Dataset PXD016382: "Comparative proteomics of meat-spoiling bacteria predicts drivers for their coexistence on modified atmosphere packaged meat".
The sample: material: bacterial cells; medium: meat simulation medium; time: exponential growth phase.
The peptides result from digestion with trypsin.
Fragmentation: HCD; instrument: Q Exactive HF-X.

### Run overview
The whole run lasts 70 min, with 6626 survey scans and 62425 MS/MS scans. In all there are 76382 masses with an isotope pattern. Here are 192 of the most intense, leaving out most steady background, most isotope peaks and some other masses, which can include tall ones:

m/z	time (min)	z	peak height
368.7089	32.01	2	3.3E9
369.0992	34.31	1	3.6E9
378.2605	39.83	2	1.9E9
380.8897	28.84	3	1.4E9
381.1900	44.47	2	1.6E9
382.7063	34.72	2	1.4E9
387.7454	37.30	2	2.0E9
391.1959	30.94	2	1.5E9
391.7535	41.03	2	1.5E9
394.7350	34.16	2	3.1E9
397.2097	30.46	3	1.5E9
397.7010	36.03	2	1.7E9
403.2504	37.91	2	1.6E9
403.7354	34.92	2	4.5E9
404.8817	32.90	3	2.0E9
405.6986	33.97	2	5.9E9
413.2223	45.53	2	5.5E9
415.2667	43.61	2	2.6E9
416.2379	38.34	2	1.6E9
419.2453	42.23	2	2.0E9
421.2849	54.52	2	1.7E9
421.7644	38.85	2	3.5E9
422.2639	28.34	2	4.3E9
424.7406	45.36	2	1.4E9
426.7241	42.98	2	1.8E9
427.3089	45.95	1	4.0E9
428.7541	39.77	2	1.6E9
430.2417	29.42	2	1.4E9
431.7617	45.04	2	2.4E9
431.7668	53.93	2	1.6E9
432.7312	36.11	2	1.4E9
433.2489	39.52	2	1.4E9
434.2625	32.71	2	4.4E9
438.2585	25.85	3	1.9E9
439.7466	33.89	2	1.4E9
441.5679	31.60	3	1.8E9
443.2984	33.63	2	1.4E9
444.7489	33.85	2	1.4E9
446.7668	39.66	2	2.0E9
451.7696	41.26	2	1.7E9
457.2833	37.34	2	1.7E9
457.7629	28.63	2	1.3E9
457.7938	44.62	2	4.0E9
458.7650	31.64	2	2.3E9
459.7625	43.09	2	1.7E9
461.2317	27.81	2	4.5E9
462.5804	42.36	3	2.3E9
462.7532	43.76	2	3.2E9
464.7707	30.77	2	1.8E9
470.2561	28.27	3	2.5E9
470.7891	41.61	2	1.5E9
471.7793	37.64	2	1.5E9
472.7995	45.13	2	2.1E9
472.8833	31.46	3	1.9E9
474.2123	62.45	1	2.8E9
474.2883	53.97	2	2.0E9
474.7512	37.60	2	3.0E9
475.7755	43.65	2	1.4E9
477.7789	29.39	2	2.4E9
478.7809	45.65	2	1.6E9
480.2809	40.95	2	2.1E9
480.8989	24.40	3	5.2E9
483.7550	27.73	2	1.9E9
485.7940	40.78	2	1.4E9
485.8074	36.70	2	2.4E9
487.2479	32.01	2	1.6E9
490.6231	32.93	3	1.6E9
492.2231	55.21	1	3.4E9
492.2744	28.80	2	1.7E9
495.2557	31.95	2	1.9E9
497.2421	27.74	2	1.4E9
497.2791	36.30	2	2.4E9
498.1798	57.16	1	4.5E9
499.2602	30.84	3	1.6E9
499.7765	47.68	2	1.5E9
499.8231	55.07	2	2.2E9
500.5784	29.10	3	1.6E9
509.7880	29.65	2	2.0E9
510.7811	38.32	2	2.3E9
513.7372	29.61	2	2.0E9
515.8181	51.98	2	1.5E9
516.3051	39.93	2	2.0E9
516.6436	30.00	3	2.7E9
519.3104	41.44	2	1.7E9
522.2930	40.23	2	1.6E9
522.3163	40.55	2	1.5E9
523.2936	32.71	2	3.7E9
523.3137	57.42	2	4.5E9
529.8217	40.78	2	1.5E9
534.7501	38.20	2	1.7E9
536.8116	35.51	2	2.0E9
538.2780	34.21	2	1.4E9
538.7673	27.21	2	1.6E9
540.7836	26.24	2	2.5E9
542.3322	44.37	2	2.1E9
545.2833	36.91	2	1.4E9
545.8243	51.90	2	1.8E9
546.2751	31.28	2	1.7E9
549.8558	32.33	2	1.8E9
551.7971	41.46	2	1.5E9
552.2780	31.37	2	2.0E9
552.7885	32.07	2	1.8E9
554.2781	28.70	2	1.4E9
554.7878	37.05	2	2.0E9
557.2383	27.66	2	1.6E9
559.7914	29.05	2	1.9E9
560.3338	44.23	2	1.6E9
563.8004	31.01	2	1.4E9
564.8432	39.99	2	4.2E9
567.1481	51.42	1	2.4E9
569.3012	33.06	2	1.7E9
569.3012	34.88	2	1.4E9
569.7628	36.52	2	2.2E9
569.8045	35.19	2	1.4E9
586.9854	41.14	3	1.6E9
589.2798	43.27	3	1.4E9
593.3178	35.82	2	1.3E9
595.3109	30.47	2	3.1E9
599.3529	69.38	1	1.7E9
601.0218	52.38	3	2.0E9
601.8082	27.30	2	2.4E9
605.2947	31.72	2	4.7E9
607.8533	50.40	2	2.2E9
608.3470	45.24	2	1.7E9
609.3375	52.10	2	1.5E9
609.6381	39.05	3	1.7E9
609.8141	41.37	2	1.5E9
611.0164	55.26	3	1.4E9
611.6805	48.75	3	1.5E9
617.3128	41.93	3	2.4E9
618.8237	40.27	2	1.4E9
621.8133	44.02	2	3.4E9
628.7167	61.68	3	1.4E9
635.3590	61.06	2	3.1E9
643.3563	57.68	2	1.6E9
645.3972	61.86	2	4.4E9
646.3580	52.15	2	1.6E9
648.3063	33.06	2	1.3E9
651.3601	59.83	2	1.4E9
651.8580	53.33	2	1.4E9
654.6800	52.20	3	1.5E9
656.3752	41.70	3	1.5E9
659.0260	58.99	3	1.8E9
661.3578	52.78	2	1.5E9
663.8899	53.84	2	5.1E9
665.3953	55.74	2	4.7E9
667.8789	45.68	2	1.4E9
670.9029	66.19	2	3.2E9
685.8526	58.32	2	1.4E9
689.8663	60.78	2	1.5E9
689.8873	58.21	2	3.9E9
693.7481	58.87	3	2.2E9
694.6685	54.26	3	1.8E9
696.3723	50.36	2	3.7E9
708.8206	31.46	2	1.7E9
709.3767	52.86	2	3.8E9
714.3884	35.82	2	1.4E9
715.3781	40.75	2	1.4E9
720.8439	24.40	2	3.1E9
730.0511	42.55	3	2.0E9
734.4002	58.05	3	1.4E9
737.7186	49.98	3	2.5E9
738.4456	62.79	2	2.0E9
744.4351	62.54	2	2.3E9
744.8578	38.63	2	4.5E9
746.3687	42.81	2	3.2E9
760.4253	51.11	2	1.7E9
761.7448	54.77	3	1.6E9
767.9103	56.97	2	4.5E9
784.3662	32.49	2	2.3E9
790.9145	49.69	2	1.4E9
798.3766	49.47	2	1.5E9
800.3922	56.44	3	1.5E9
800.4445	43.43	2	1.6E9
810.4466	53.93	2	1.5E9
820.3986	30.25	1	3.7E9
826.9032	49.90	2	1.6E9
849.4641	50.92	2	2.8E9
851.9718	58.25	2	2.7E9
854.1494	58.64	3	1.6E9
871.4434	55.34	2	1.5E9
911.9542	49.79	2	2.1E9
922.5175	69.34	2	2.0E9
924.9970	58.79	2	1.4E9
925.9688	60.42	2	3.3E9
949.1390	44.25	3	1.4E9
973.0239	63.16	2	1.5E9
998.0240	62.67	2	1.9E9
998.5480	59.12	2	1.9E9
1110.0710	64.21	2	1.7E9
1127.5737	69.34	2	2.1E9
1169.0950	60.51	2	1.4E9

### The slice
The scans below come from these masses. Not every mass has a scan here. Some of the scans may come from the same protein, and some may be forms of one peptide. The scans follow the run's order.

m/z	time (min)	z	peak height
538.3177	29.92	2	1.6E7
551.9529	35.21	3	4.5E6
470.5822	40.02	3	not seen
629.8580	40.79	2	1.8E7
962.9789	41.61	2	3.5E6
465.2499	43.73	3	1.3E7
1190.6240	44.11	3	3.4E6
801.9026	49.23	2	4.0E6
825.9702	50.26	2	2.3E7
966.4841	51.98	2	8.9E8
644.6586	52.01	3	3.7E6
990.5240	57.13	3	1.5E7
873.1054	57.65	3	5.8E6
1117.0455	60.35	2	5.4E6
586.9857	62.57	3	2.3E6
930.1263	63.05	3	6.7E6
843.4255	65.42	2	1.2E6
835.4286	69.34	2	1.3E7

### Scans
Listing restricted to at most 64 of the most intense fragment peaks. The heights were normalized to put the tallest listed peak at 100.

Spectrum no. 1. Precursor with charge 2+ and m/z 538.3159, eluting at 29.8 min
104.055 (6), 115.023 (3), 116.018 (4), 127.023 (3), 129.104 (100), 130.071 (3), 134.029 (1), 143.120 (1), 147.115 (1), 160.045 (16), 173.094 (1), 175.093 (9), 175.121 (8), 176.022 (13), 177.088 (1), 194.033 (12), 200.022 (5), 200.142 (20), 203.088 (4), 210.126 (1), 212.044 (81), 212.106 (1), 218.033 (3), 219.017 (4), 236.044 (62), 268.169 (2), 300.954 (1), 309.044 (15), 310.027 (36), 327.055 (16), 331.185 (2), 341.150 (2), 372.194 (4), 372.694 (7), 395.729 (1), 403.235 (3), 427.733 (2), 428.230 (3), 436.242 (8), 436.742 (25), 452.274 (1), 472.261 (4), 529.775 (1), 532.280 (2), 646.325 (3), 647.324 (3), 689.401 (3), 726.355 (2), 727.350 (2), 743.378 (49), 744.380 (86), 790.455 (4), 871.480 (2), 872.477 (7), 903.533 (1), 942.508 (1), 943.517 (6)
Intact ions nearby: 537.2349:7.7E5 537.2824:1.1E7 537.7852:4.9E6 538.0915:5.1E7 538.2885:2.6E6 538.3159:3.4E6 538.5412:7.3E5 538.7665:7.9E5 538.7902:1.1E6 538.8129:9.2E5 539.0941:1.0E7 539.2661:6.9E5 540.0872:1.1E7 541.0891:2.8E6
Proposed peptides: no reliable match

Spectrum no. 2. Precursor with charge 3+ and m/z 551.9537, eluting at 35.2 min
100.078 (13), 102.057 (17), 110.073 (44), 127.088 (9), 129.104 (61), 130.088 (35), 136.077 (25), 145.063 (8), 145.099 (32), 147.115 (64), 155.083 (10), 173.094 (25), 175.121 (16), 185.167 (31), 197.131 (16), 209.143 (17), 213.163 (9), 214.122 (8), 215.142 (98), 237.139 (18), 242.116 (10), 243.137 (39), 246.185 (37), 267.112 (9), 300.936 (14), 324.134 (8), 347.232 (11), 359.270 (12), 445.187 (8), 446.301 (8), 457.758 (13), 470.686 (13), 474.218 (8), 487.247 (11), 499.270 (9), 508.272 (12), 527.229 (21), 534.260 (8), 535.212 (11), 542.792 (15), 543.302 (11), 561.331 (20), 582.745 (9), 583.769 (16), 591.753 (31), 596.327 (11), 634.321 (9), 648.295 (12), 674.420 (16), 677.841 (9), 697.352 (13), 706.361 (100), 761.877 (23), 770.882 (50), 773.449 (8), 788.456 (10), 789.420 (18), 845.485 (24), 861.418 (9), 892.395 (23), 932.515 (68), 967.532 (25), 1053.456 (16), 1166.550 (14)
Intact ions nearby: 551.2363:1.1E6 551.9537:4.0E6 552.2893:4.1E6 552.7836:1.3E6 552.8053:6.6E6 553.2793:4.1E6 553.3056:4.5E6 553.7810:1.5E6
Proposed peptides:
1) LEGSYHGHDDALLVK (near certain, 99%)
Identified fragments:
100.078 13 ?
102.057 17 immonium E
110.073 44 immonium H
127.088 9 ?
129.104 61 y1-H2O
130.088 35 y1-NH3
136.077 25 immonium Y
145.063 8 internal GS
145.099 32 ?
147.115 64 y1
155.083 10 ?
173.094 25 ?
175.121 16 ?
185.167 31 internal LV-CO
197.131 16 ?
209.143 17 ?
213.163 9 internal LV
214.122 8 ?
215.142 98 a2
237.139 18 ?
242.116 10 ?
243.137 39 b2
246.185 37 y2
267.112 9 ?
300.936 14 ?
324.134 8 ?
347.232 11 ?
359.270 12 y3
445.187 8 internal GSYH
446.301 8 ?
457.758 13 ?
470.686 13 ?
474.218 8 ?
487.247 11 ?
499.270 9 ?
508.272 12 ?
527.229 21 ?
534.260 8 ?
535.212 11 ?
542.792 15 ?
543.302 11 ?
561.331 20 ?
582.745 9 b11-H2O(2+)
583.769 16 ?
591.753 31 b11(2+)
596.327 11 ?
634.321 9 ?
648.295 12 b12(2+)
674.420 16 ?
677.841 9 ?
697.352 13 y13-H2O(2+)
706.361 100 y13(2+)
761.877 23 y14-H2O(2+)
770.882 50 y14(2+)
773.449 8 y7
788.456 10 ?
789.420 18 ?
845.485 24 ?
861.418 9 ?
892.395 23 ?
932.515 68 ?
967.532 25 y9
1053.456 16 ?
1166.550 14 ?
Probable co-eluting peptide: ATSGNIDVTVK/2 at m/z 552.81, with 173.094: b2, 347.232: y3, 446.301: y4, 561.331: y5, 674.420: y6, 788.456: y7, 845.485: y8, 932.515: y9

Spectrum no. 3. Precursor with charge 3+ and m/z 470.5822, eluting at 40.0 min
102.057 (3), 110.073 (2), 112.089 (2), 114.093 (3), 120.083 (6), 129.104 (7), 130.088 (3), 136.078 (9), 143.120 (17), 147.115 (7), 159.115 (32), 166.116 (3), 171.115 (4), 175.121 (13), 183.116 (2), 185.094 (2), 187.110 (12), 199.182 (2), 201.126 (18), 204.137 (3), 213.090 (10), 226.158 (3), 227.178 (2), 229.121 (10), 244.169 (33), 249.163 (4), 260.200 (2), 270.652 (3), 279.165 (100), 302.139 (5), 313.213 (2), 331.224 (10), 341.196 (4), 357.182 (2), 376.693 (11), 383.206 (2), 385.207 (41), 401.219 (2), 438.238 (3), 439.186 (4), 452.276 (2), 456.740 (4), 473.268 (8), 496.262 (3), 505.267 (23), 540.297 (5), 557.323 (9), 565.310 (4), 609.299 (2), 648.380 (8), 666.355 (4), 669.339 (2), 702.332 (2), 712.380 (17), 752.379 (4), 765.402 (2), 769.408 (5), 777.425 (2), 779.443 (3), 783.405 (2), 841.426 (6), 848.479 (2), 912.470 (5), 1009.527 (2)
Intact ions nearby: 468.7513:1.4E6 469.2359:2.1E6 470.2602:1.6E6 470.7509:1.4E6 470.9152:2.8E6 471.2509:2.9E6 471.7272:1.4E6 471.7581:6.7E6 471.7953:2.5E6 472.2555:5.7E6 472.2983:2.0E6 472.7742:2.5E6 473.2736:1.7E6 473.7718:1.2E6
Proposed peptides:
1) SVDVPPIVM[Oxidation]DHGK (near certain, 99%)
Identified fragments:
102.057 3 ?
110.073 2 immonium H
112.089 2 ?
114.093 3 ?
120.083 6 ?
129.104 7 y1-H2O
130.088 3 y1-NH3
136.078 9 ?
143.120 17 ?
147.115 7 y1
159.115 32 a2
166.116 3 ?
171.115 4 ?
175.121 13 ?
183.116 2 ?
185.094 2 ?
187.110 12 b2
199.182 2 ?
201.126 18 ?
204.137 3 y2
213.090 10 ?
226.158 3 ?
227.178 2 ?
229.121 10 ?
244.169 33 ?
249.163 4 ?
260.200 2 ?
270.652 3 ?
279.165 100 ?
302.139 5 b3
313.213 2 ?
331.224 10 ?
341.196 4 y3
357.182 2 ?
376.693 11 ?
383.206 2 ?
385.207 41 ?
401.219 2 ?
438.238 3 ?
439.186 4 ?
452.276 2 ?
456.740 4 y8(2+)
473.268 8 y9-CH4SO(2+)
496.262 3 y9-H2O(2+)
505.267 23 y9(2+)
540.297 5 ?
557.323 9 ?
565.310 4 ?
609.299 2 ?
648.380 8 ?
666.355 4 ?
669.339 2 internal PPIVM[Oxidation]D
702.332 2 y6
712.380 17 ?
752.379 4 ?
765.402 2 ?
769.408 5 ?
777.425 2 ?
779.443 3 ?
783.405 2 ?
841.426 6 ?
848.479 2 y8-CH4SO
912.470 5 y8
1009.527 2 y9

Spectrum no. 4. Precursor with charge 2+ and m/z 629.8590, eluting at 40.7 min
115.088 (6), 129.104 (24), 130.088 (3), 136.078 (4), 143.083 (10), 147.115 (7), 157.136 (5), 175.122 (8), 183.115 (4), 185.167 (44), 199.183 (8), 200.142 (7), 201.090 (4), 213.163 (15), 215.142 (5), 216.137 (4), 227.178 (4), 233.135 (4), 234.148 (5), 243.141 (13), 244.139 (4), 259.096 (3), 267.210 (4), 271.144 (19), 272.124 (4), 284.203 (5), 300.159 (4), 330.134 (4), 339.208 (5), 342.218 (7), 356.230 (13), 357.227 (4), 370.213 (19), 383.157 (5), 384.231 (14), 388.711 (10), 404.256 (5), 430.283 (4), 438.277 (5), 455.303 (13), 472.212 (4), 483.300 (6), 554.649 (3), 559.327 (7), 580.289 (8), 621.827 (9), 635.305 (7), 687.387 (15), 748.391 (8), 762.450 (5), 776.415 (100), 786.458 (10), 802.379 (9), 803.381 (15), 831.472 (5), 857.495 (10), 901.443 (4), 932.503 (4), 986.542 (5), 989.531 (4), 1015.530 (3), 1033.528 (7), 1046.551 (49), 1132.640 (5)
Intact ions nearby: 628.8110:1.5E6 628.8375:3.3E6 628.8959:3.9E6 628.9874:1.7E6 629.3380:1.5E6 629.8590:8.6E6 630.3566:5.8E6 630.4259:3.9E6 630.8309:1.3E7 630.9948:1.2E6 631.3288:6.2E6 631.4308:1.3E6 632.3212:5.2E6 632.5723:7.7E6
Proposed peptides:
1) VIGGGVPVGAYGGR (near certain, 99%)
Identified fragments:
115.088 6 ?
129.104 24 ?
130.088 3 ?
136.078 4 immonium Y
143.083 10 ?
147.115 7 ?
157.136 5 ?
175.122 8 y1
183.115 4 ?
185.167 44 a2
199.183 8 ?
200.142 7 ?
201.090 4 ?
213.163 15 b2
215.142 5 ?
216.137 4 ?
227.178 4 ?
233.135 4 ?
234.148 5 ?
243.141 13 ?
244.139 4 ?
259.096 3 ?
267.210 4 ?
271.144 19 internal GGGV
272.124 4 ?
284.203 5 ?
300.159 4 ?
330.134 4 ?
339.208 5 ?
342.218 7 ?
356.230 13 ?
357.227 4 ?
370.213 19 ?
383.157 5 ?
384.231 14 b5
388.711 10 y8(2+)
404.256 5 ?
430.283 4 ?
438.277 5 ?
455.303 13 a6
472.212 4 ?
483.300 6 b6
554.649 3 ?
559.327 7 ?
580.289 8 y6
621.827 9 ?
635.305 7 ?
687.387 15 ?
748.391 8 ?
762.450 5 ?
776.415 100 y8
786.458 10 ?
802.379 9 ?
803.381 15 ?
831.472 5 ?
857.495 10 ?
901.443 4 ?
932.503 4 y10
986.542 5 ?
989.531 4 y11
1015.530 3 ?
1033.528 7 ?
1046.551 49 y12
1132.640 5 ?

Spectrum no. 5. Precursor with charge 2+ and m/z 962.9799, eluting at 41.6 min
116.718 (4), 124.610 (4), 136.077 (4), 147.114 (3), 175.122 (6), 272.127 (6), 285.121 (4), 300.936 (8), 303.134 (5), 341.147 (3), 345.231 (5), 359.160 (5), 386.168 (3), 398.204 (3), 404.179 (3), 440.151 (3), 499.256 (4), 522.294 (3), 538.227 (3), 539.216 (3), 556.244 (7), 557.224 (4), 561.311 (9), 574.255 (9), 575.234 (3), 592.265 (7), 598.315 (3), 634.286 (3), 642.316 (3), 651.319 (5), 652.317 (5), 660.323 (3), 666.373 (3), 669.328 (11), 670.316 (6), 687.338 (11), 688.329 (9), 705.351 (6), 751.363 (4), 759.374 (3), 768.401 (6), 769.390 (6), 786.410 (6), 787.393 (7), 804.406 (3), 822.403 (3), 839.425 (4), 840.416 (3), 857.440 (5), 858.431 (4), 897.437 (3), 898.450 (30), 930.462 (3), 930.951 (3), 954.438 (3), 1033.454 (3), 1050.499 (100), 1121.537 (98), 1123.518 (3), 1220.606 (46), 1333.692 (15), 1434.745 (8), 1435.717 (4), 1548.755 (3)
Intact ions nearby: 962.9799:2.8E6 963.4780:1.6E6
Proposed peptides:
1) STTSNTLVAPYNDSEAVR (very likely, 90%)
Identified fragments:
116.718 4 ?
124.610 4 ?
136.077 4 immonium Y
147.114 3 ?
175.122 6 y1
272.127 6 b3-H2O
285.121 4 internal TSN-H2O
300.936 8 ?
303.134 5 internal TSN
341.147 3 ?
345.231 5 y3
359.160 5 b4-H2O
386.168 3 ?
398.204 3 ?
404.179 3 internal TTSN
440.151 3 ?
499.256 4 ?
522.294 3 ?
538.227 3 ?
539.216 3 ?
556.244 7 ?
557.224 4 ?
561.311 9 y5
574.255 9 b6-H2O
575.234 3 b6-NH3
592.265 7 b6
598.315 3 ?
634.286 3 ?
642.316 3 ?
651.319 5 ?
652.317 5 ?
660.323 3 ?
666.373 3 ?
669.328 11 ?
670.316 6 ?
687.338 11 b7-H2O
688.329 9 b7-NH3
705.351 6 b7
751.363 4 ?
759.374 3 ?
768.401 6 ?
769.390 6 ?
786.410 6 b8-H2O
787.393 7 b8-NH3
804.406 3 ?
822.403 3 ?
839.425 4 ?
840.416 3 ?
857.440 5 b9-H2O
858.431 4 b9-NH3
897.437 3 ?
898.450 30 ?
930.462 3 ?
930.951 3 ?
954.438 3 ?
1033.454 3 ?
1050.499 100 y9
1121.537 98 y10
1123.518 3 ?
1220.606 46 y11
1333.692 15 y12
1434.745 8 y13
1435.717 4 ?
1548.755 3 ?

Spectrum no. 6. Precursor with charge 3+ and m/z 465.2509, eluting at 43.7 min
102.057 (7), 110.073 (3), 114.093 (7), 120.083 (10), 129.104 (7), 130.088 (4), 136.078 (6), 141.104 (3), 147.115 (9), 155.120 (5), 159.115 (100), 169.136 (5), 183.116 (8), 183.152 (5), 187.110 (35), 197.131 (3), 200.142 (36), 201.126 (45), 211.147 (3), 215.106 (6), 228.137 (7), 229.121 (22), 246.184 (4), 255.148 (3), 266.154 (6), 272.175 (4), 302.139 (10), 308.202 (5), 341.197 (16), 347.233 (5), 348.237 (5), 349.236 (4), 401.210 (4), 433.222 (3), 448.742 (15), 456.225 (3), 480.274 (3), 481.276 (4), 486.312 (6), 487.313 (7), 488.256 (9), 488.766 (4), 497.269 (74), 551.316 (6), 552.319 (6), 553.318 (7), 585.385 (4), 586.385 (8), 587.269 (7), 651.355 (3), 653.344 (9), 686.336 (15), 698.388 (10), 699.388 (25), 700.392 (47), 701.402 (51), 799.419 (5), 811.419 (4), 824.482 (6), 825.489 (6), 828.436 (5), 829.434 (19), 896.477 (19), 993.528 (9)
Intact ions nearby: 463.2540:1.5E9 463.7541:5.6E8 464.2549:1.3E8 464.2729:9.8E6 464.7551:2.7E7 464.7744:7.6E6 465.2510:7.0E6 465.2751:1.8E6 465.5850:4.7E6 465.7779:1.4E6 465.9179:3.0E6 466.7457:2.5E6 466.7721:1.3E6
Relative to scan 3, this peptide measures about 15.99 Da lighter. The peaks in common include scan 3's b2, b3, y1 and y3. Moved by the same mass, divided by the ion's charge: scan 3's y6 to 686.336, y8 to 896.477, y8(2+) to 448.742, y9 to 993.528, y9(2+) to 497.269.
Proposed peptides:
1) SVDVPPIVMDHGK (near certain, 99%)
Identified fragments:
102.057 7 ?
110.073 3 immonium H
114.093 7 ?
120.083 10 ?
129.104 7 y1-H2O
130.088 4 y1-NH3
136.078 6 ?
141.104 3 ?
147.115 9 y1
155.120 5 ?
159.115 100 a2
169.136 5 internal VP-CO
183.116 8 ?
183.152 5 internal PI-CO
187.110 35 b2
197.131 3 internal VP
200.142 36 ?
201.126 45 ?
211.147 3 internal PI
215.106 6 internal VD
228.137 7 ?
229.121 22 ?
246.184 4 ?
255.148 3 ?
266.154 6 ?
272.175 4 ?
302.139 10 b3
308.202 5 internal PPI
341.197 16 y3
347.233 5 ?
348.237 5 ?
349.236 4 ?
401.210 4 b4
433.222 3 ?
448.742 15 y8(2+)
456.225 3 y4
480.274 3 ?
481.276 4 ?
486.312 6 ?
487.313 7 ?
488.256 9 ?
488.766 4 ?
497.269 74 y9(2+)
551.316 6 ?
552.319 6 ?
553.318 7 ?
585.385 4 ?
586.385 8 ?
587.269 7 y5
651.355 3 ?
653.344 9 internal PPIVMD
686.336 15 y6
698.388 10 ?
699.388 25 ?
700.392 47 ?
701.402 51 ?
799.419 5 y7
811.419 4 ?
824.482 6 ?
825.489 6 ?
828.436 5 ?
829.434 19 ?
896.477 19 y8
993.528 9 y9

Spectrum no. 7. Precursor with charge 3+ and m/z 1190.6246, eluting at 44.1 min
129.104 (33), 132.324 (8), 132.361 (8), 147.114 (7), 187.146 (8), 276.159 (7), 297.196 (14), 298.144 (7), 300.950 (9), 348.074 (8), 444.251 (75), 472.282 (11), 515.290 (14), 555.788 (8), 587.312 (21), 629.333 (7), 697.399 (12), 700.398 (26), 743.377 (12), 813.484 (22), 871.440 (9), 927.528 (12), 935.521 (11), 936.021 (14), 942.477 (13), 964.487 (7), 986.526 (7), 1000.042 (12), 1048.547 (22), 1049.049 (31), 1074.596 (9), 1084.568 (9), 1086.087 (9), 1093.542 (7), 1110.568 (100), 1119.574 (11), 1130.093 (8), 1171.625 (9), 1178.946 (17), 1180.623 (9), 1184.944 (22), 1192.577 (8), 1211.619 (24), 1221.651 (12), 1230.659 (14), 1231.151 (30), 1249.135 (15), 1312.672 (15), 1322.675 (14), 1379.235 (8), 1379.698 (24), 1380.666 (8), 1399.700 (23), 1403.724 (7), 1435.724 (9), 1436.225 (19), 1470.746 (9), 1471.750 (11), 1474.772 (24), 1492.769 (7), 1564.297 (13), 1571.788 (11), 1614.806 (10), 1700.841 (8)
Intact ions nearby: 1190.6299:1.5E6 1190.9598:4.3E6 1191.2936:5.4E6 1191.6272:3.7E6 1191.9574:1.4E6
Proposed peptides: unidentified

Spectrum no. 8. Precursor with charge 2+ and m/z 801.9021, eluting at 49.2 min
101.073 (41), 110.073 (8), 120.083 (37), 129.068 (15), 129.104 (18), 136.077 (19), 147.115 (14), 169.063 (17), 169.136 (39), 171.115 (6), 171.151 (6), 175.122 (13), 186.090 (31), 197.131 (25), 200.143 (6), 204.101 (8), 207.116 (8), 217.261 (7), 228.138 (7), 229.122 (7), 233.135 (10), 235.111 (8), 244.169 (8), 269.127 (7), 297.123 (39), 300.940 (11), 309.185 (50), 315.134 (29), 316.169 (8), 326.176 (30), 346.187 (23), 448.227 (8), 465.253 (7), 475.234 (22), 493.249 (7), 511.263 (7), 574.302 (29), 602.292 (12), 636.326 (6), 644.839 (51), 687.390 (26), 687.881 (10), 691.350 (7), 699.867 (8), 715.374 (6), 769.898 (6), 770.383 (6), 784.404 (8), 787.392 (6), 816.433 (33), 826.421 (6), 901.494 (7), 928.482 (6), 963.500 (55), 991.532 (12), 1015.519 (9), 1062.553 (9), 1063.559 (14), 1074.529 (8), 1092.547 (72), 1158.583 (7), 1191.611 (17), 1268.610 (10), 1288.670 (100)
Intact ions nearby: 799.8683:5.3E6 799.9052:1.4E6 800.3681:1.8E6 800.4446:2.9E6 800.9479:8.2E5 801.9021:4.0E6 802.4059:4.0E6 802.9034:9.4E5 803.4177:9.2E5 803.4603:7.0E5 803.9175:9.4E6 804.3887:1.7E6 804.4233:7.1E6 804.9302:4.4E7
Proposed peptides:
1) EGQPVEFEIVEGNR (near certain, 99%)
Identified fragments:
101.073 41 immonium Q
110.073 8 ?
120.083 37 immonium F
129.068 15 ?
129.104 18 ?
136.077 19 ?
147.115 14 ?
169.063 17 b2-H2O
169.136 39 internal PV-CO
171.115 6 ?
171.151 6 ?
175.122 13 y1
186.090 31 internal GQ
197.131 25 internal PV
200.143 6 ?
204.101 8 ?
207.116 8 ?
217.261 7 ?
228.138 7 ?
229.122 7 internal VE
233.135 10 ?
235.111 8 ?
244.169 8 ?
269.127 7 ?
297.123 39 b3-H2O
300.940 11 ?
309.185 50 ?
315.134 29 b3
316.169 8 ?
326.176 30 internal PVE
346.187 23 y3
448.227 8 ?
465.253 7 ?
475.234 22 y4
493.249 7 b5-H2O
511.263 7 b5
574.302 29 y5
602.292 12 internal PVEFE
636.326 6 y11-NH3(2+)
644.839 51 y11(2+)
687.390 26 y6
687.881 10 ?
691.350 7 ?
699.867 8 y12-H2O(2+)
715.374 6 internal PVEFEI
769.898 6 ?
770.383 6 ?
784.404 8 ?
787.392 6 ?
816.433 33 y7
826.421 6 ?
901.494 7 ?
928.482 6 ?
963.500 55 y8
991.532 12 ?
1015.519 9 ?
1062.553 9 ?
1063.559 14 ?
1074.529 8 y9-H2O
1092.547 72 y9
1158.583 7 ?
1191.611 17 y10
1268.610 10 ?
1288.670 100 y11

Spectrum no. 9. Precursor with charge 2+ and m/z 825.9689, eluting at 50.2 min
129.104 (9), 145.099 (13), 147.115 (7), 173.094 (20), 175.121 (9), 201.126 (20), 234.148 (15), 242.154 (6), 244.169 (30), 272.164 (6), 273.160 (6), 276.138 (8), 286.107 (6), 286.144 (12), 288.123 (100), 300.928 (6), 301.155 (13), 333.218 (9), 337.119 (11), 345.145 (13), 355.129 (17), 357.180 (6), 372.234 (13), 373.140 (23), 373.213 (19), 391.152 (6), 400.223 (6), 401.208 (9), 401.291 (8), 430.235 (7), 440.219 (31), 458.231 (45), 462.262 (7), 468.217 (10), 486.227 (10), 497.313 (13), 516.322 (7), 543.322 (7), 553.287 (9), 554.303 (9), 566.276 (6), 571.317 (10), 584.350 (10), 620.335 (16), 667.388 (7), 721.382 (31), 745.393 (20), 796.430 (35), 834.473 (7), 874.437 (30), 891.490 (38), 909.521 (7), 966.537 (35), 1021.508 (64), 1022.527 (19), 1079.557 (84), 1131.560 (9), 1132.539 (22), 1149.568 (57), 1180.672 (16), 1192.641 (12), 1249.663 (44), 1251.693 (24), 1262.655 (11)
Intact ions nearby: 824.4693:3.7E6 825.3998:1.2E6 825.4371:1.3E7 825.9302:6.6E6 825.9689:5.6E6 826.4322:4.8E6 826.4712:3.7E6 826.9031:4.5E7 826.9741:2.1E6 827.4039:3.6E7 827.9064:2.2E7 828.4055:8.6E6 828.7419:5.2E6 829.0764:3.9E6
Proposed peptides:
1) VGSGVATLGLPDSPGVPK (near certain, 99%)
Identified fragments:
129.104 9 a2
145.099 13 ?
147.115 7 y1
173.094 20 ?
175.121 9 ?
201.126 20 ?
234.148 15 ?
242.154 6 ?
244.169 30 y2
272.164 6 internal VAT
273.160 6 a4
276.138 8 ?
286.107 6 ?
286.144 12 ?
288.123 100 ?
300.928 6 ?
301.155 13 b4
333.218 9 ?
337.119 11 ?
345.145 13 ?
355.129 17 ?
357.180 6 ?
372.234 13 ?
373.140 23 ?
373.213 19 ?
391.152 6 ?
400.223 6 b5
401.208 9 ?
401.291 8 ?
430.235 7 ?
440.219 31 ?
458.231 45 ?
462.262 7 ?
468.217 10 ?
486.227 10 ?
497.313 13 y5
516.322 7 ?
543.322 7 ?
553.287 9 ?
554.303 9 b7-H2O
566.276 6 ?
571.317 10 ?
584.350 10 y6
620.335 16 ?
667.388 7 b8-H2O
721.382 31 ?
745.393 20 ?
796.430 35 y8
834.473 7 ?
874.437 30 ?
891.490 38 y9-H2O
909.521 7 y9
966.537 35 y10
1021.508 64 ?
1022.527 19 ?
1079.557 84 ?
1131.560 9 ?
1132.539 22 ?
1149.568 57 ?
1180.672 16 y12
1192.641 12 ?
1249.663 44 ?
1251.693 24 y13
1262.655 11 ?
Probable co-eluting peptide: TADIGIGMGITGTEVSK/2 at m/z 825.43, with 173.094: b2, 234.148: y2, 288.123: b3, 333.218: y3, 401.208: b4, 458.231: b5, 462.262: y4, 571.317: b6, 620.335: y6, 721.382: y7, 834.473: y8, 1022.527: y10, 1079.557: y11, 1192.641: y12, 1249.663: y13

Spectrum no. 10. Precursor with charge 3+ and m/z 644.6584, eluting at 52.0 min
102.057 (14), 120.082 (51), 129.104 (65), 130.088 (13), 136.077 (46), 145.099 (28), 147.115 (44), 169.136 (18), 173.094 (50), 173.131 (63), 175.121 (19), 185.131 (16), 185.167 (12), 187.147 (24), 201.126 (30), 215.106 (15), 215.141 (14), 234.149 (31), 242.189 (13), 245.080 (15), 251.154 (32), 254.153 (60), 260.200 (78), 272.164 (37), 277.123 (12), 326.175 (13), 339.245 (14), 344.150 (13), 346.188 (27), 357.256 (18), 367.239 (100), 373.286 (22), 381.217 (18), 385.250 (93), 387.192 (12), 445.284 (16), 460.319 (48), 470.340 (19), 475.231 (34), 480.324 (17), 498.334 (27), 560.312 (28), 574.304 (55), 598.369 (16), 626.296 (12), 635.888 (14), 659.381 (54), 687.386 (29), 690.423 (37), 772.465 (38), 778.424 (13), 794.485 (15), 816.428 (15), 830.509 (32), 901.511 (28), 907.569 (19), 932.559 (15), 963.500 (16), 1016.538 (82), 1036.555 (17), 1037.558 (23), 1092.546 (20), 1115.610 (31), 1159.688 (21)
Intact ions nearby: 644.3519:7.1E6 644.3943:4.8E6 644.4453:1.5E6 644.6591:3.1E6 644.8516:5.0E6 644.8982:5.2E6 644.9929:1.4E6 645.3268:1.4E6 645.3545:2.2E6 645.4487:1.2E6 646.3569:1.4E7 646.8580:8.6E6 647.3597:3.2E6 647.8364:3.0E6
Relative to scan 8, this peptide measures about 329.16 Da heavier. Shared peaks include scan 8's y1, y3, y4, y5, y6, y7, y8 and y9.
Proposed peptides:
1) TLDEGQPVEFEIVEGNR (near certain, 99%)
Identified fragments:
102.057 14 immonium E
120.082 51 immonium F
129.104 65 ?
130.088 13 ?
136.077 46 ?
145.099 28 ?
147.115 44 ?
169.136 18 ?
173.094 50 ?
173.131 63 ?
175.121 19 y1
185.131 16 ?
185.167 12 ?
187.147 24 a2
201.126 30 ?
215.106 15 ?
215.141 14 b2
234.149 31 ?
242.189 13 ?
245.080 15 ?
251.154 32 ?
254.153 60 ?
260.200 78 ?
272.164 37 ?
277.123 12 ?
326.175 13 ?
339.245 14 ?
344.150 13 ?
346.188 27 y3
357.256 18 ?
367.239 100 ?
373.286 22 ?
381.217 18 ?
385.250 93 ?
387.192 12 ?
445.284 16 ?
460.319 48 ?
470.340 19 ?
475.231 34 y4
480.324 17 ?
498.334 27 ?
560.312 28 ?
574.304 55 y5
598.369 16 ?
626.296 12 ?
635.888 14 ?
659.381 54 ?
687.386 29 y6
690.423 37 ?
772.465 38 ?
778.424 13 ?
794.485 15 ?
816.428 15 y7
830.509 32 ?
901.511 28 ?
907.569 19 ?
932.559 15 ?
963.500 16 y8
1016.538 82 ?
1036.555 17 ?
1037.558 23 ?
1092.546 20 y9
1115.610 31 ?
1159.688 21 ?
Probable co-eluting peptide: ATVDELVDNAIK/2 at m/z 644.35, with 147.115: y1, 173.094: b2, 260.200: y2, 272.164: b3, 387.192: b4, 445.284: y4, 560.312: y5, 659.381: y6, 772.465: y7, 901.511: y8, 1016.538: y9, 1115.610: y10

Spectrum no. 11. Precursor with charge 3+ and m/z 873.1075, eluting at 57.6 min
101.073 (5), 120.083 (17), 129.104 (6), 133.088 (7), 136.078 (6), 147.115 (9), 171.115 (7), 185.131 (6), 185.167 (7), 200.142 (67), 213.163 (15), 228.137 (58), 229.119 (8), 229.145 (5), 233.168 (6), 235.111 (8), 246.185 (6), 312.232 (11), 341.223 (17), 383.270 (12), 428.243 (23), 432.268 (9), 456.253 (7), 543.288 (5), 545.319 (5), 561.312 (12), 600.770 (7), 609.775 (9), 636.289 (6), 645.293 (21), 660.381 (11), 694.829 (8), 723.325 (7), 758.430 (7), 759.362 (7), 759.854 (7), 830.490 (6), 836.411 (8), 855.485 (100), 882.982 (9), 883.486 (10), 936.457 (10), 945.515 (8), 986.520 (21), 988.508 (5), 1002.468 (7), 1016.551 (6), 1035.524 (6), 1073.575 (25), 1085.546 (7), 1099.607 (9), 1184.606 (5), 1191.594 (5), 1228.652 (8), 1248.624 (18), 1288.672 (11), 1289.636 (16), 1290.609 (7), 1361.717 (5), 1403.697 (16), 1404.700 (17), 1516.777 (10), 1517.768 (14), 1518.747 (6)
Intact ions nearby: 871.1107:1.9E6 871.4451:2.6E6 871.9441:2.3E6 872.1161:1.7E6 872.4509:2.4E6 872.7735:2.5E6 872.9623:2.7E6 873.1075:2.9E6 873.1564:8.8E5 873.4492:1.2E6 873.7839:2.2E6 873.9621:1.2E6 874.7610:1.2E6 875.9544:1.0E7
Proposed peptides:
1) STEHSEAIFSEAVELMPGGVSSPVR picked at isotope +1 (very likely, 90%)
Identified fragments:
101.073 5 ?
120.083 17 immonium F
129.104 6 ?
133.088 7 ?
136.078 6 ?
147.115 9 ?
171.115 7 ?
185.131 6 ?
185.167 7 ?
200.142 67 ?
213.163 15 ?
228.137 58 ?
229.119 8 ?
229.145 5 ?
233.168 6 ?
235.111 8 ?
246.185 6 ?
312.232 11 ?
341.223 17 ?
383.270 12 ?
428.243 23 y9(2+)
432.268 9 ?
456.253 7 ?
543.288 5 ?
545.319 5 ?
561.312 12 ?
600.770 7 b11-H2O(2+)
609.775 9 b11(2+)
636.289 6 b12-H2O(2+)
645.293 21 b12(2+)
660.381 11 ?
694.829 8 b13(2+)
723.325 7 ?
758.430 7 y8
759.362 7 ?
759.854 7 ?
830.490 6 ?
836.411 8 ?
855.485 100 y9
882.982 9 ?
883.486 10 ?
936.457 10 ?
945.515 8 ?
986.520 21 y10
988.508 5 ?
1002.468 7 b9
1016.551 6 ?
1035.524 6 ?
1073.575 25 ?
1085.546 7 ?
1099.607 9 y11
1184.606 5 ?
1191.594 5 ?
1228.652 8 y12
1248.624 18 ?
1288.672 11 ?
1289.636 16 ?
1290.609 7 ?
1361.717 5 ?
1403.697 16 ?
1404.700 17 ?
1516.777 10 ?
1517.768 14 ?
1518.747 6 ?

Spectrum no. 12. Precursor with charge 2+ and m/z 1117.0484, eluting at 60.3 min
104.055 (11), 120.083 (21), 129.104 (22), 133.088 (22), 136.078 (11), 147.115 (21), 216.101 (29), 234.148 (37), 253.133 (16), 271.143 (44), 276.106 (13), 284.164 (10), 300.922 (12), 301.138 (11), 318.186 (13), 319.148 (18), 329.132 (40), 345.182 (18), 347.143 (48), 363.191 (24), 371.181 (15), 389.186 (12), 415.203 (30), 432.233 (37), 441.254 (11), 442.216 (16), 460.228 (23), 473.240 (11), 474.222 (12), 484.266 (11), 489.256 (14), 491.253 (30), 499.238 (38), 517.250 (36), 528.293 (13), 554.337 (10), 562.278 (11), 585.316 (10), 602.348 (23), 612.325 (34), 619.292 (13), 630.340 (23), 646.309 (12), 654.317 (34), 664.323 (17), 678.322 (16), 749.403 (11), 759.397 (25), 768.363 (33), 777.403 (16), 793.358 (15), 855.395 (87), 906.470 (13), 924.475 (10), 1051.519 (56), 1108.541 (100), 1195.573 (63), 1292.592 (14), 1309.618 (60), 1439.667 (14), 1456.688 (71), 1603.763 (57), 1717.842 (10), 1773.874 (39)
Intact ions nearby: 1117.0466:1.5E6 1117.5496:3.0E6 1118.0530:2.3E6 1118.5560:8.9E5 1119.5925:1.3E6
Proposed peptides:
1) AGSMIGLFFNSGPVSNYQESK (near certain, 99%)
Identified fragments:
104.055 11 immonium M
120.083 21 immonium F
129.104 22 y1-H2O
133.088 22 ?
136.078 11 immonium Y
147.115 21 y1
216.101 29 b3
234.148 37 y2
253.133 16 ?
271.143 44 ?
276.106 13 internal GSM
284.164 10 internal PVS
300.922 12 ?
301.138 11 ?
318.186 13 internal GLF
319.148 18 a4
329.132 40 b4-H2O
345.182 18 y3-H2O
347.143 48 b4
363.191 24 y3
371.181 15 ?
389.186 12 ?
415.203 30 ?
432.233 37 a5
441.254 11 ?
442.216 16 b5-H2O
460.228 23 b5
473.240 11 y4-H2O
474.222 12 y4-NH3
484.266 11 ?
489.256 14 a6
491.253 30 y4
499.238 38 b6-H2O
517.250 36 b6
528.293 13 ?
554.337 10 ?
562.278 11 ?
585.316 10 ?
602.348 23 ?
612.325 34 b7-H2O
619.292 13 ?
630.340 23 b7
646.309 12 y12-H2O(2+)
654.317 34 y5
664.323 17 ?
678.322 16 ?
749.403 11 ?
759.397 25 b8-H2O
768.363 33 y6
777.403 16 b8
793.358 15 ?
855.395 87 y7
906.470 13 b9-H2O
924.475 10 b9
1051.519 56 y9
1108.541 100 y10
1195.573 63 y11
1292.592 14 y12-NH3
1309.618 60 y12
1439.667 14 y13-NH3
1456.688 71 y13
1603.763 57 y14
1717.842 10 ?
1773.874 39 y16

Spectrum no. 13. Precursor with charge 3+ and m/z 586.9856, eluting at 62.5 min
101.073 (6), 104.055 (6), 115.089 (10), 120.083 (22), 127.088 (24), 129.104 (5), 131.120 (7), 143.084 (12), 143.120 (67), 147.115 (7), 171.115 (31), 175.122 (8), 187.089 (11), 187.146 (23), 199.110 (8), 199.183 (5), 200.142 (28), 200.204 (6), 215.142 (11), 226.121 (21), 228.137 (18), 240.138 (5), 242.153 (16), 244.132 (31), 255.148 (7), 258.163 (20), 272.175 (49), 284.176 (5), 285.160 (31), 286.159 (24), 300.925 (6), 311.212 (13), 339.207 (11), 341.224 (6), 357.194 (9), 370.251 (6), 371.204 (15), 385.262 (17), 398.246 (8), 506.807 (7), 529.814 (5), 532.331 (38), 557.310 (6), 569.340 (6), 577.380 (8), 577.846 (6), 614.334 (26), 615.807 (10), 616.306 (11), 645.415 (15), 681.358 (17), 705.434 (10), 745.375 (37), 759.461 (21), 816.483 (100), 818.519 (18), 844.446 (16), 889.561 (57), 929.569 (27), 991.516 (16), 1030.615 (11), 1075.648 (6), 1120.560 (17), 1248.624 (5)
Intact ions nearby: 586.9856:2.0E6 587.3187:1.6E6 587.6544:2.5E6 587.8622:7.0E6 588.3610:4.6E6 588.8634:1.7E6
Proposed peptides:
1) GLNLLQEFVMGSVSHK (near certain, 99%)
Identified fragments:
101.073 6 immonium Q
104.055 6 immonium M
115.089 10 ?
120.083 22 immonium F
127.088 24 ?
129.104 5 y1-H2O
131.120 7 ?
143.084 12 ?
143.120 67 a2
147.115 7 y1
171.115 31 b2
175.122 8 ?
187.089 11 ?
187.146 23 ?
199.110 8 ?
199.183 5 ?
200.142 28 ?
200.204 6 ?
215.142 11 ?
226.121 21 internal GSV-H2O
228.137 18 ?
240.138 5 ?
242.153 16 ?
244.132 31 internal GSV
255.148 7 ?
258.163 20 ?
272.175 49 ?
284.176 5 y2
285.160 31 b3
286.159 24 ?
300.925 6 ?
311.212 13 ?
339.207 11 ?
341.224 6 internal LNL
357.194 9 ?
370.251 6 a4
371.204 15 ?
385.262 17 ?
398.246 8 b4
506.807 7 ?
529.814 5 ?
532.331 38 ?
557.310 6 y5
569.340 6 ?
577.380 8 ?
577.846 6 ?
614.334 26 y6
615.807 10 y11-H2O(2+)
616.306 11 y11-NH3(2+)
645.415 15 ?
681.358 17 y12(2+)
705.434 10 ?
745.375 37 y7
759.461 21 ?
816.483 100 ?
818.519 18 ?
844.446 16 y8
889.561 57 ?
929.569 27 ?
991.516 16 y9
1030.615 11 ?
1075.648 6 ?
1120.560 17 y10
1248.624 5 y11
Probable co-eluting peptide: VWAIQGLLFK/2 at m/z 587.86, with 286.159: b2, 357.194: b3, 577.380: y5, 705.434: y6, 818.519: y7, 889.561: y8, 1075.648: y9

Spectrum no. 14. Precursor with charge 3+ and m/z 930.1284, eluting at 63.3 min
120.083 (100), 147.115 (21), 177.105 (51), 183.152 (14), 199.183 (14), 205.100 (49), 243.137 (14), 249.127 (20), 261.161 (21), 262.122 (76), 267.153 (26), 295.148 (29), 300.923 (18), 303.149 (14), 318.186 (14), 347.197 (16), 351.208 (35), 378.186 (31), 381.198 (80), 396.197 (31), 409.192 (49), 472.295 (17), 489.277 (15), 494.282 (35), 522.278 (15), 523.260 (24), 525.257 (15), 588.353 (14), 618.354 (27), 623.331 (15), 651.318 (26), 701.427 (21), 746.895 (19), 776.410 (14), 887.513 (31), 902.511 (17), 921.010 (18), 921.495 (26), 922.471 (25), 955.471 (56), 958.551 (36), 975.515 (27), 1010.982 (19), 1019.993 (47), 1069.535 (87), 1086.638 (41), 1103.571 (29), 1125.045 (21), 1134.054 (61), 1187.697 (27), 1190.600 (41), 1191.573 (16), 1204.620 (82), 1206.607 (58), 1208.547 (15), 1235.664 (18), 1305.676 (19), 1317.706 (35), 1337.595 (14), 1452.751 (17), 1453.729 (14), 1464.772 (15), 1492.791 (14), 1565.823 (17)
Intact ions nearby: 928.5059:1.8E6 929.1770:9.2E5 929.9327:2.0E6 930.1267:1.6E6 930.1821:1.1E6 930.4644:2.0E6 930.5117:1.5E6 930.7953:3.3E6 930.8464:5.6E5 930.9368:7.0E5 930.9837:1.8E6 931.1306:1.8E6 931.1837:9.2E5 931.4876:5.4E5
Proposed peptides:
1) GFGFIEVEGGEDVFVHFSAIQGDGFK (near certain, 99%)
Identified fragments:
120.083 100 immonium F
147.115 21 y1
177.105 51 a2
183.152 14 ?
199.183 14 ?
205.100 49 b2
243.137 14 internal IE
249.127 20 ?
261.161 21 internal FI
262.122 76 b3
267.153 26 ?
295.148 29 ?
300.923 18 ?
303.149 14 ?
318.186 14 internal GFI
347.197 16 ?
351.208 35 y3
378.186 31 ?
381.198 80 a4
396.197 31 ?
409.192 49 b4
472.295 17 ?
489.277 15 internal FIEV
494.282 35 a5
522.278 15 b5
523.260 24 y5
525.257 15 ?
588.353 14 ?
618.354 27 ?
623.331 15 a6
651.318 26 b6
701.427 21 ?
746.895 19 ?
776.410 14 y14(2+)
887.513 31 ?
902.511 17 ?
921.010 18 ?
921.495 26 ?
922.471 25 y9
955.471 56 y18(2+)
958.551 36 ?
975.515 27 ?
1010.982 19 y19-H2O(2+)
1019.993 47 y19(2+)
1069.535 87 ?
1086.638 41 ?
1103.571 29 ?
1125.045 21 b21-NH3(2+)
1134.054 61 y21(2+)
1187.697 27 ?
1190.600 41 y22(2+)
1191.573 16 ?
1204.620 82 ?
1206.607 58 y11
1208.547 15 ?
1235.664 18 ?
1305.676 19 y12
1317.706 35 ?
1337.595 14 ?
1452.751 17 y13
1453.729 14 ?
1464.772 15 ?
1492.791 14 ?
1565.823 17 ?
Probable co-eluting peptide: FFTFLTQDEISALAEK/2 at m/z 930.49, with 295.148: b2, 347.197: y3, 396.197: b3, 618.354: y6, 975.515: y9, 1103.571: y10, 1204.620: y11, 1317.706: y12, 1464.772: y13, 1565.823: y14

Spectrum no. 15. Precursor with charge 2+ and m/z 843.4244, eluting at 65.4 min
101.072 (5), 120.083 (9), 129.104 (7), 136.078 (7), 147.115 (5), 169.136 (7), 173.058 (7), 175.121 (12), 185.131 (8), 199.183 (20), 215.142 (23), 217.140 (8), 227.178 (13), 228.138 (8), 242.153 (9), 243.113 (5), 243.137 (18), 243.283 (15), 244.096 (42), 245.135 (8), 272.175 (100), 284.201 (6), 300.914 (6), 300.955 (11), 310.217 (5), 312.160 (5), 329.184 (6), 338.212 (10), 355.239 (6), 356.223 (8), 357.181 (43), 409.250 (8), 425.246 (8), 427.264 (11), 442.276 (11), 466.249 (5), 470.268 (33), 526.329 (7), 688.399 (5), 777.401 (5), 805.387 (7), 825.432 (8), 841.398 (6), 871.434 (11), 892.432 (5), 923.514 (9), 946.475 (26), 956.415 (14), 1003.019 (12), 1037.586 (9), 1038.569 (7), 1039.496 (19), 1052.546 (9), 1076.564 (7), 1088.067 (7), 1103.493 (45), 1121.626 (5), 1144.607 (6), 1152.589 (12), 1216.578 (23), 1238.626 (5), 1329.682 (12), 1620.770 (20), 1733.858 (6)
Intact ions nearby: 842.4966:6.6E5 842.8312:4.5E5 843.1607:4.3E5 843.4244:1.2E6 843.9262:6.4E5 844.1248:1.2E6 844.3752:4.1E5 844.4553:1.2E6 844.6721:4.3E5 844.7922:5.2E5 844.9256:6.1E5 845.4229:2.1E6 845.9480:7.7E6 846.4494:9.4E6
Proposed peptides:
1) DGALLIFDEVM[Oxidation]SGFR (near certain, 99%)
Identified fragments:
101.072 5 ?
120.083 9 immonium F
129.104 7 ?
136.078 7 ?
147.115 5 ?
169.136 7 ?
173.058 7 b2
175.121 12 y1
185.131 8 ?
199.183 20 ?
215.142 23 ?
217.140 8 ?
227.178 13 ?
228.138 8 ?
242.153 9 internal GAL
243.113 5 ?
243.137 18 ?
243.283 15 ?
244.096 42 b3
245.135 8 ?
272.175 100 ?
284.201 6 ?
300.914 6 ?
300.955 11 ?
310.217 5 ?
312.160 5 ?
329.184 6 a4
338.212 10 ?
355.239 6 internal GALL
356.223 8 ?
357.181 43 b4
409.250 8 ?
425.246 8 ?
427.264 11 ?
442.276 11 ?
466.249 5 y4
470.268 33 b5
526.329 7 ?
688.399 5 ?
777.401 5 y14-NH3(2+)
805.387 7 ?
825.432 8 ?
841.398 6 y7
871.434 11 ?
892.432 5 y8-CH4SO
923.514 9 ?
946.475 26 ?
956.415 14 ?
1003.019 12 ?
1037.586 9 ?
1038.569 7 ?
1039.496 19 y9-CH4SO
1052.546 9 ?
1076.564 7 ?
1088.067 7 ?
1103.493 45 y9
1121.626 5 ?
1144.607 6 ?
1152.589 12 y10-CH4SO
1216.578 23 y10
1238.626 5 ?
1329.682 12 ?
1620.770 20 ?
1733.858 6 ?

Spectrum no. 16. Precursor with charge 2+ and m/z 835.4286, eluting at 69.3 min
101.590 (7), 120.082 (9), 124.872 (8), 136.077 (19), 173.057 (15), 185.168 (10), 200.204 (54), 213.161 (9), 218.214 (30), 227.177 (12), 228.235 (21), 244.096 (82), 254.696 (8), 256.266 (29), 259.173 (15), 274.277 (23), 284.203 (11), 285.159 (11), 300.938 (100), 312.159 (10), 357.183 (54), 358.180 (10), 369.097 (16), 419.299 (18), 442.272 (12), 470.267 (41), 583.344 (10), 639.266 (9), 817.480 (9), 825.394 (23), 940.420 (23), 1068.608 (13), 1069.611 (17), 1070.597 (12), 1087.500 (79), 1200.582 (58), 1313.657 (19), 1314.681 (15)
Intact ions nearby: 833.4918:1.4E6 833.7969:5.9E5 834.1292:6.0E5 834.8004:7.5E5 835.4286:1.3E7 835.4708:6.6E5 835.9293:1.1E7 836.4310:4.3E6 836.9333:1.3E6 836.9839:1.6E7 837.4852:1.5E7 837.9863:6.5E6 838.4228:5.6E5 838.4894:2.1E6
Against scan 15, the neutral mass is about 15.99 Da lighter. Recurring here: that scan's b2, b3, b4 and b5. Moved by the same mass: scan 15's y7 to 825.394, y9 to 1087.500, y10 to 1200.582.
Proposed peptides:
1) DGALLIFDEVMSGFR (near certain, 99%)
Identified fragments:
101.590 7 ?
120.082 9 immonium F
124.872 8 ?
136.077 19 ?
173.057 15 b2
185.168 10 ?
200.204 54 ?
213.161 9 ?
218.214 30 ?
227.177 12 internal LL
228.235 21 ?
244.096 82 b3
254.696 8 ?
256.266 29 ?
259.173 15 ?
274.277 23 ?
284.203 11 ?
285.159 11 ?
300.938 100 ?
312.159 10 ?
357.183 54 b4
358.180 10 ?
369.097 16 ?
419.299 18 ?
442.272 12 a5
470.267 41 b5
583.344 10 b6
639.266 9 ?
817.480 9 ?
825.394 23 y7
940.420 23 y8
1068.608 13 ?
1069.611 17 ?
1070.597 12 ?
1087.500 79 y9
1200.582 58 y10
1313.657 19 y11
1314.681 15 ?

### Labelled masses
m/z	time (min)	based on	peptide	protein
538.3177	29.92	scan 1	no label	-
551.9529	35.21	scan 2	LEGSYHGHDDALLVK	hemL
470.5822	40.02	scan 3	SVDVPPIVM[Oxidation]DHGK	hemL
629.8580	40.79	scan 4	VIGGGVPVGAYGGR	hemL
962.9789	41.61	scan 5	STTSNTLVAPYNDSEAVR	hemL
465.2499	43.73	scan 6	SVDVPPIVMDHGK	hemL
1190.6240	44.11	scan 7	no label	-
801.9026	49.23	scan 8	EGQPVEFEIVEGNR	Cold-shock protein (A0AAW9K8N3)
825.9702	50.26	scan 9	VGSGVATLGLPDSPGVPK	hemL
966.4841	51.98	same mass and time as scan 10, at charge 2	TLDEGQPVEFEIVEGNR	Cold-shock protein (A0AAW9K8N3)
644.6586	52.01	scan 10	TLDEGQPVEFEIVEGNR	Cold-shock protein (A0AAW9K8N3)
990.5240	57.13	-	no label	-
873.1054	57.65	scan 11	STEHSEAIFSEAVELMPGGVSSPVR picked at isotope +1	hemL
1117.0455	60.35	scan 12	AGSMIGLFFNSGPVSNYQESK	hemL
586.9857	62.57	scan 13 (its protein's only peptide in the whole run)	GLNLLQEFVMGSVSHK	Universal stress protein (A0AAW9JYV0) (rests on one peptide)
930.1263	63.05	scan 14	GFGFIEVEGGEDVFVHFSAIQGDGFK	Cold-shock protein (A0AAW9K8N3)
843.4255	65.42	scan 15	DGALLIFDEVM[Oxidation]SGFR	hemL
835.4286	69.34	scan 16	DGALLIFDEVMSGFR	hemL

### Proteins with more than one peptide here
- Scans 2, 3, 4, 5, 6, 9, 11, 12, 15 and 16: 8 peptides of Glutamate-1-semialdehyde 2,1-aminomutase (hemL, A0AAW9JUB4). These scans cover residues 3-27, 31-43, 141-191, 233-247, 269-282 and 353-373 of its 431 residues.
- Scans 8, 10 and 14: 3 peptides of Cold-shock protein (RAK27_15985, A0AAW9K8N3). These scans cover residues 14-56 of its 66 residues.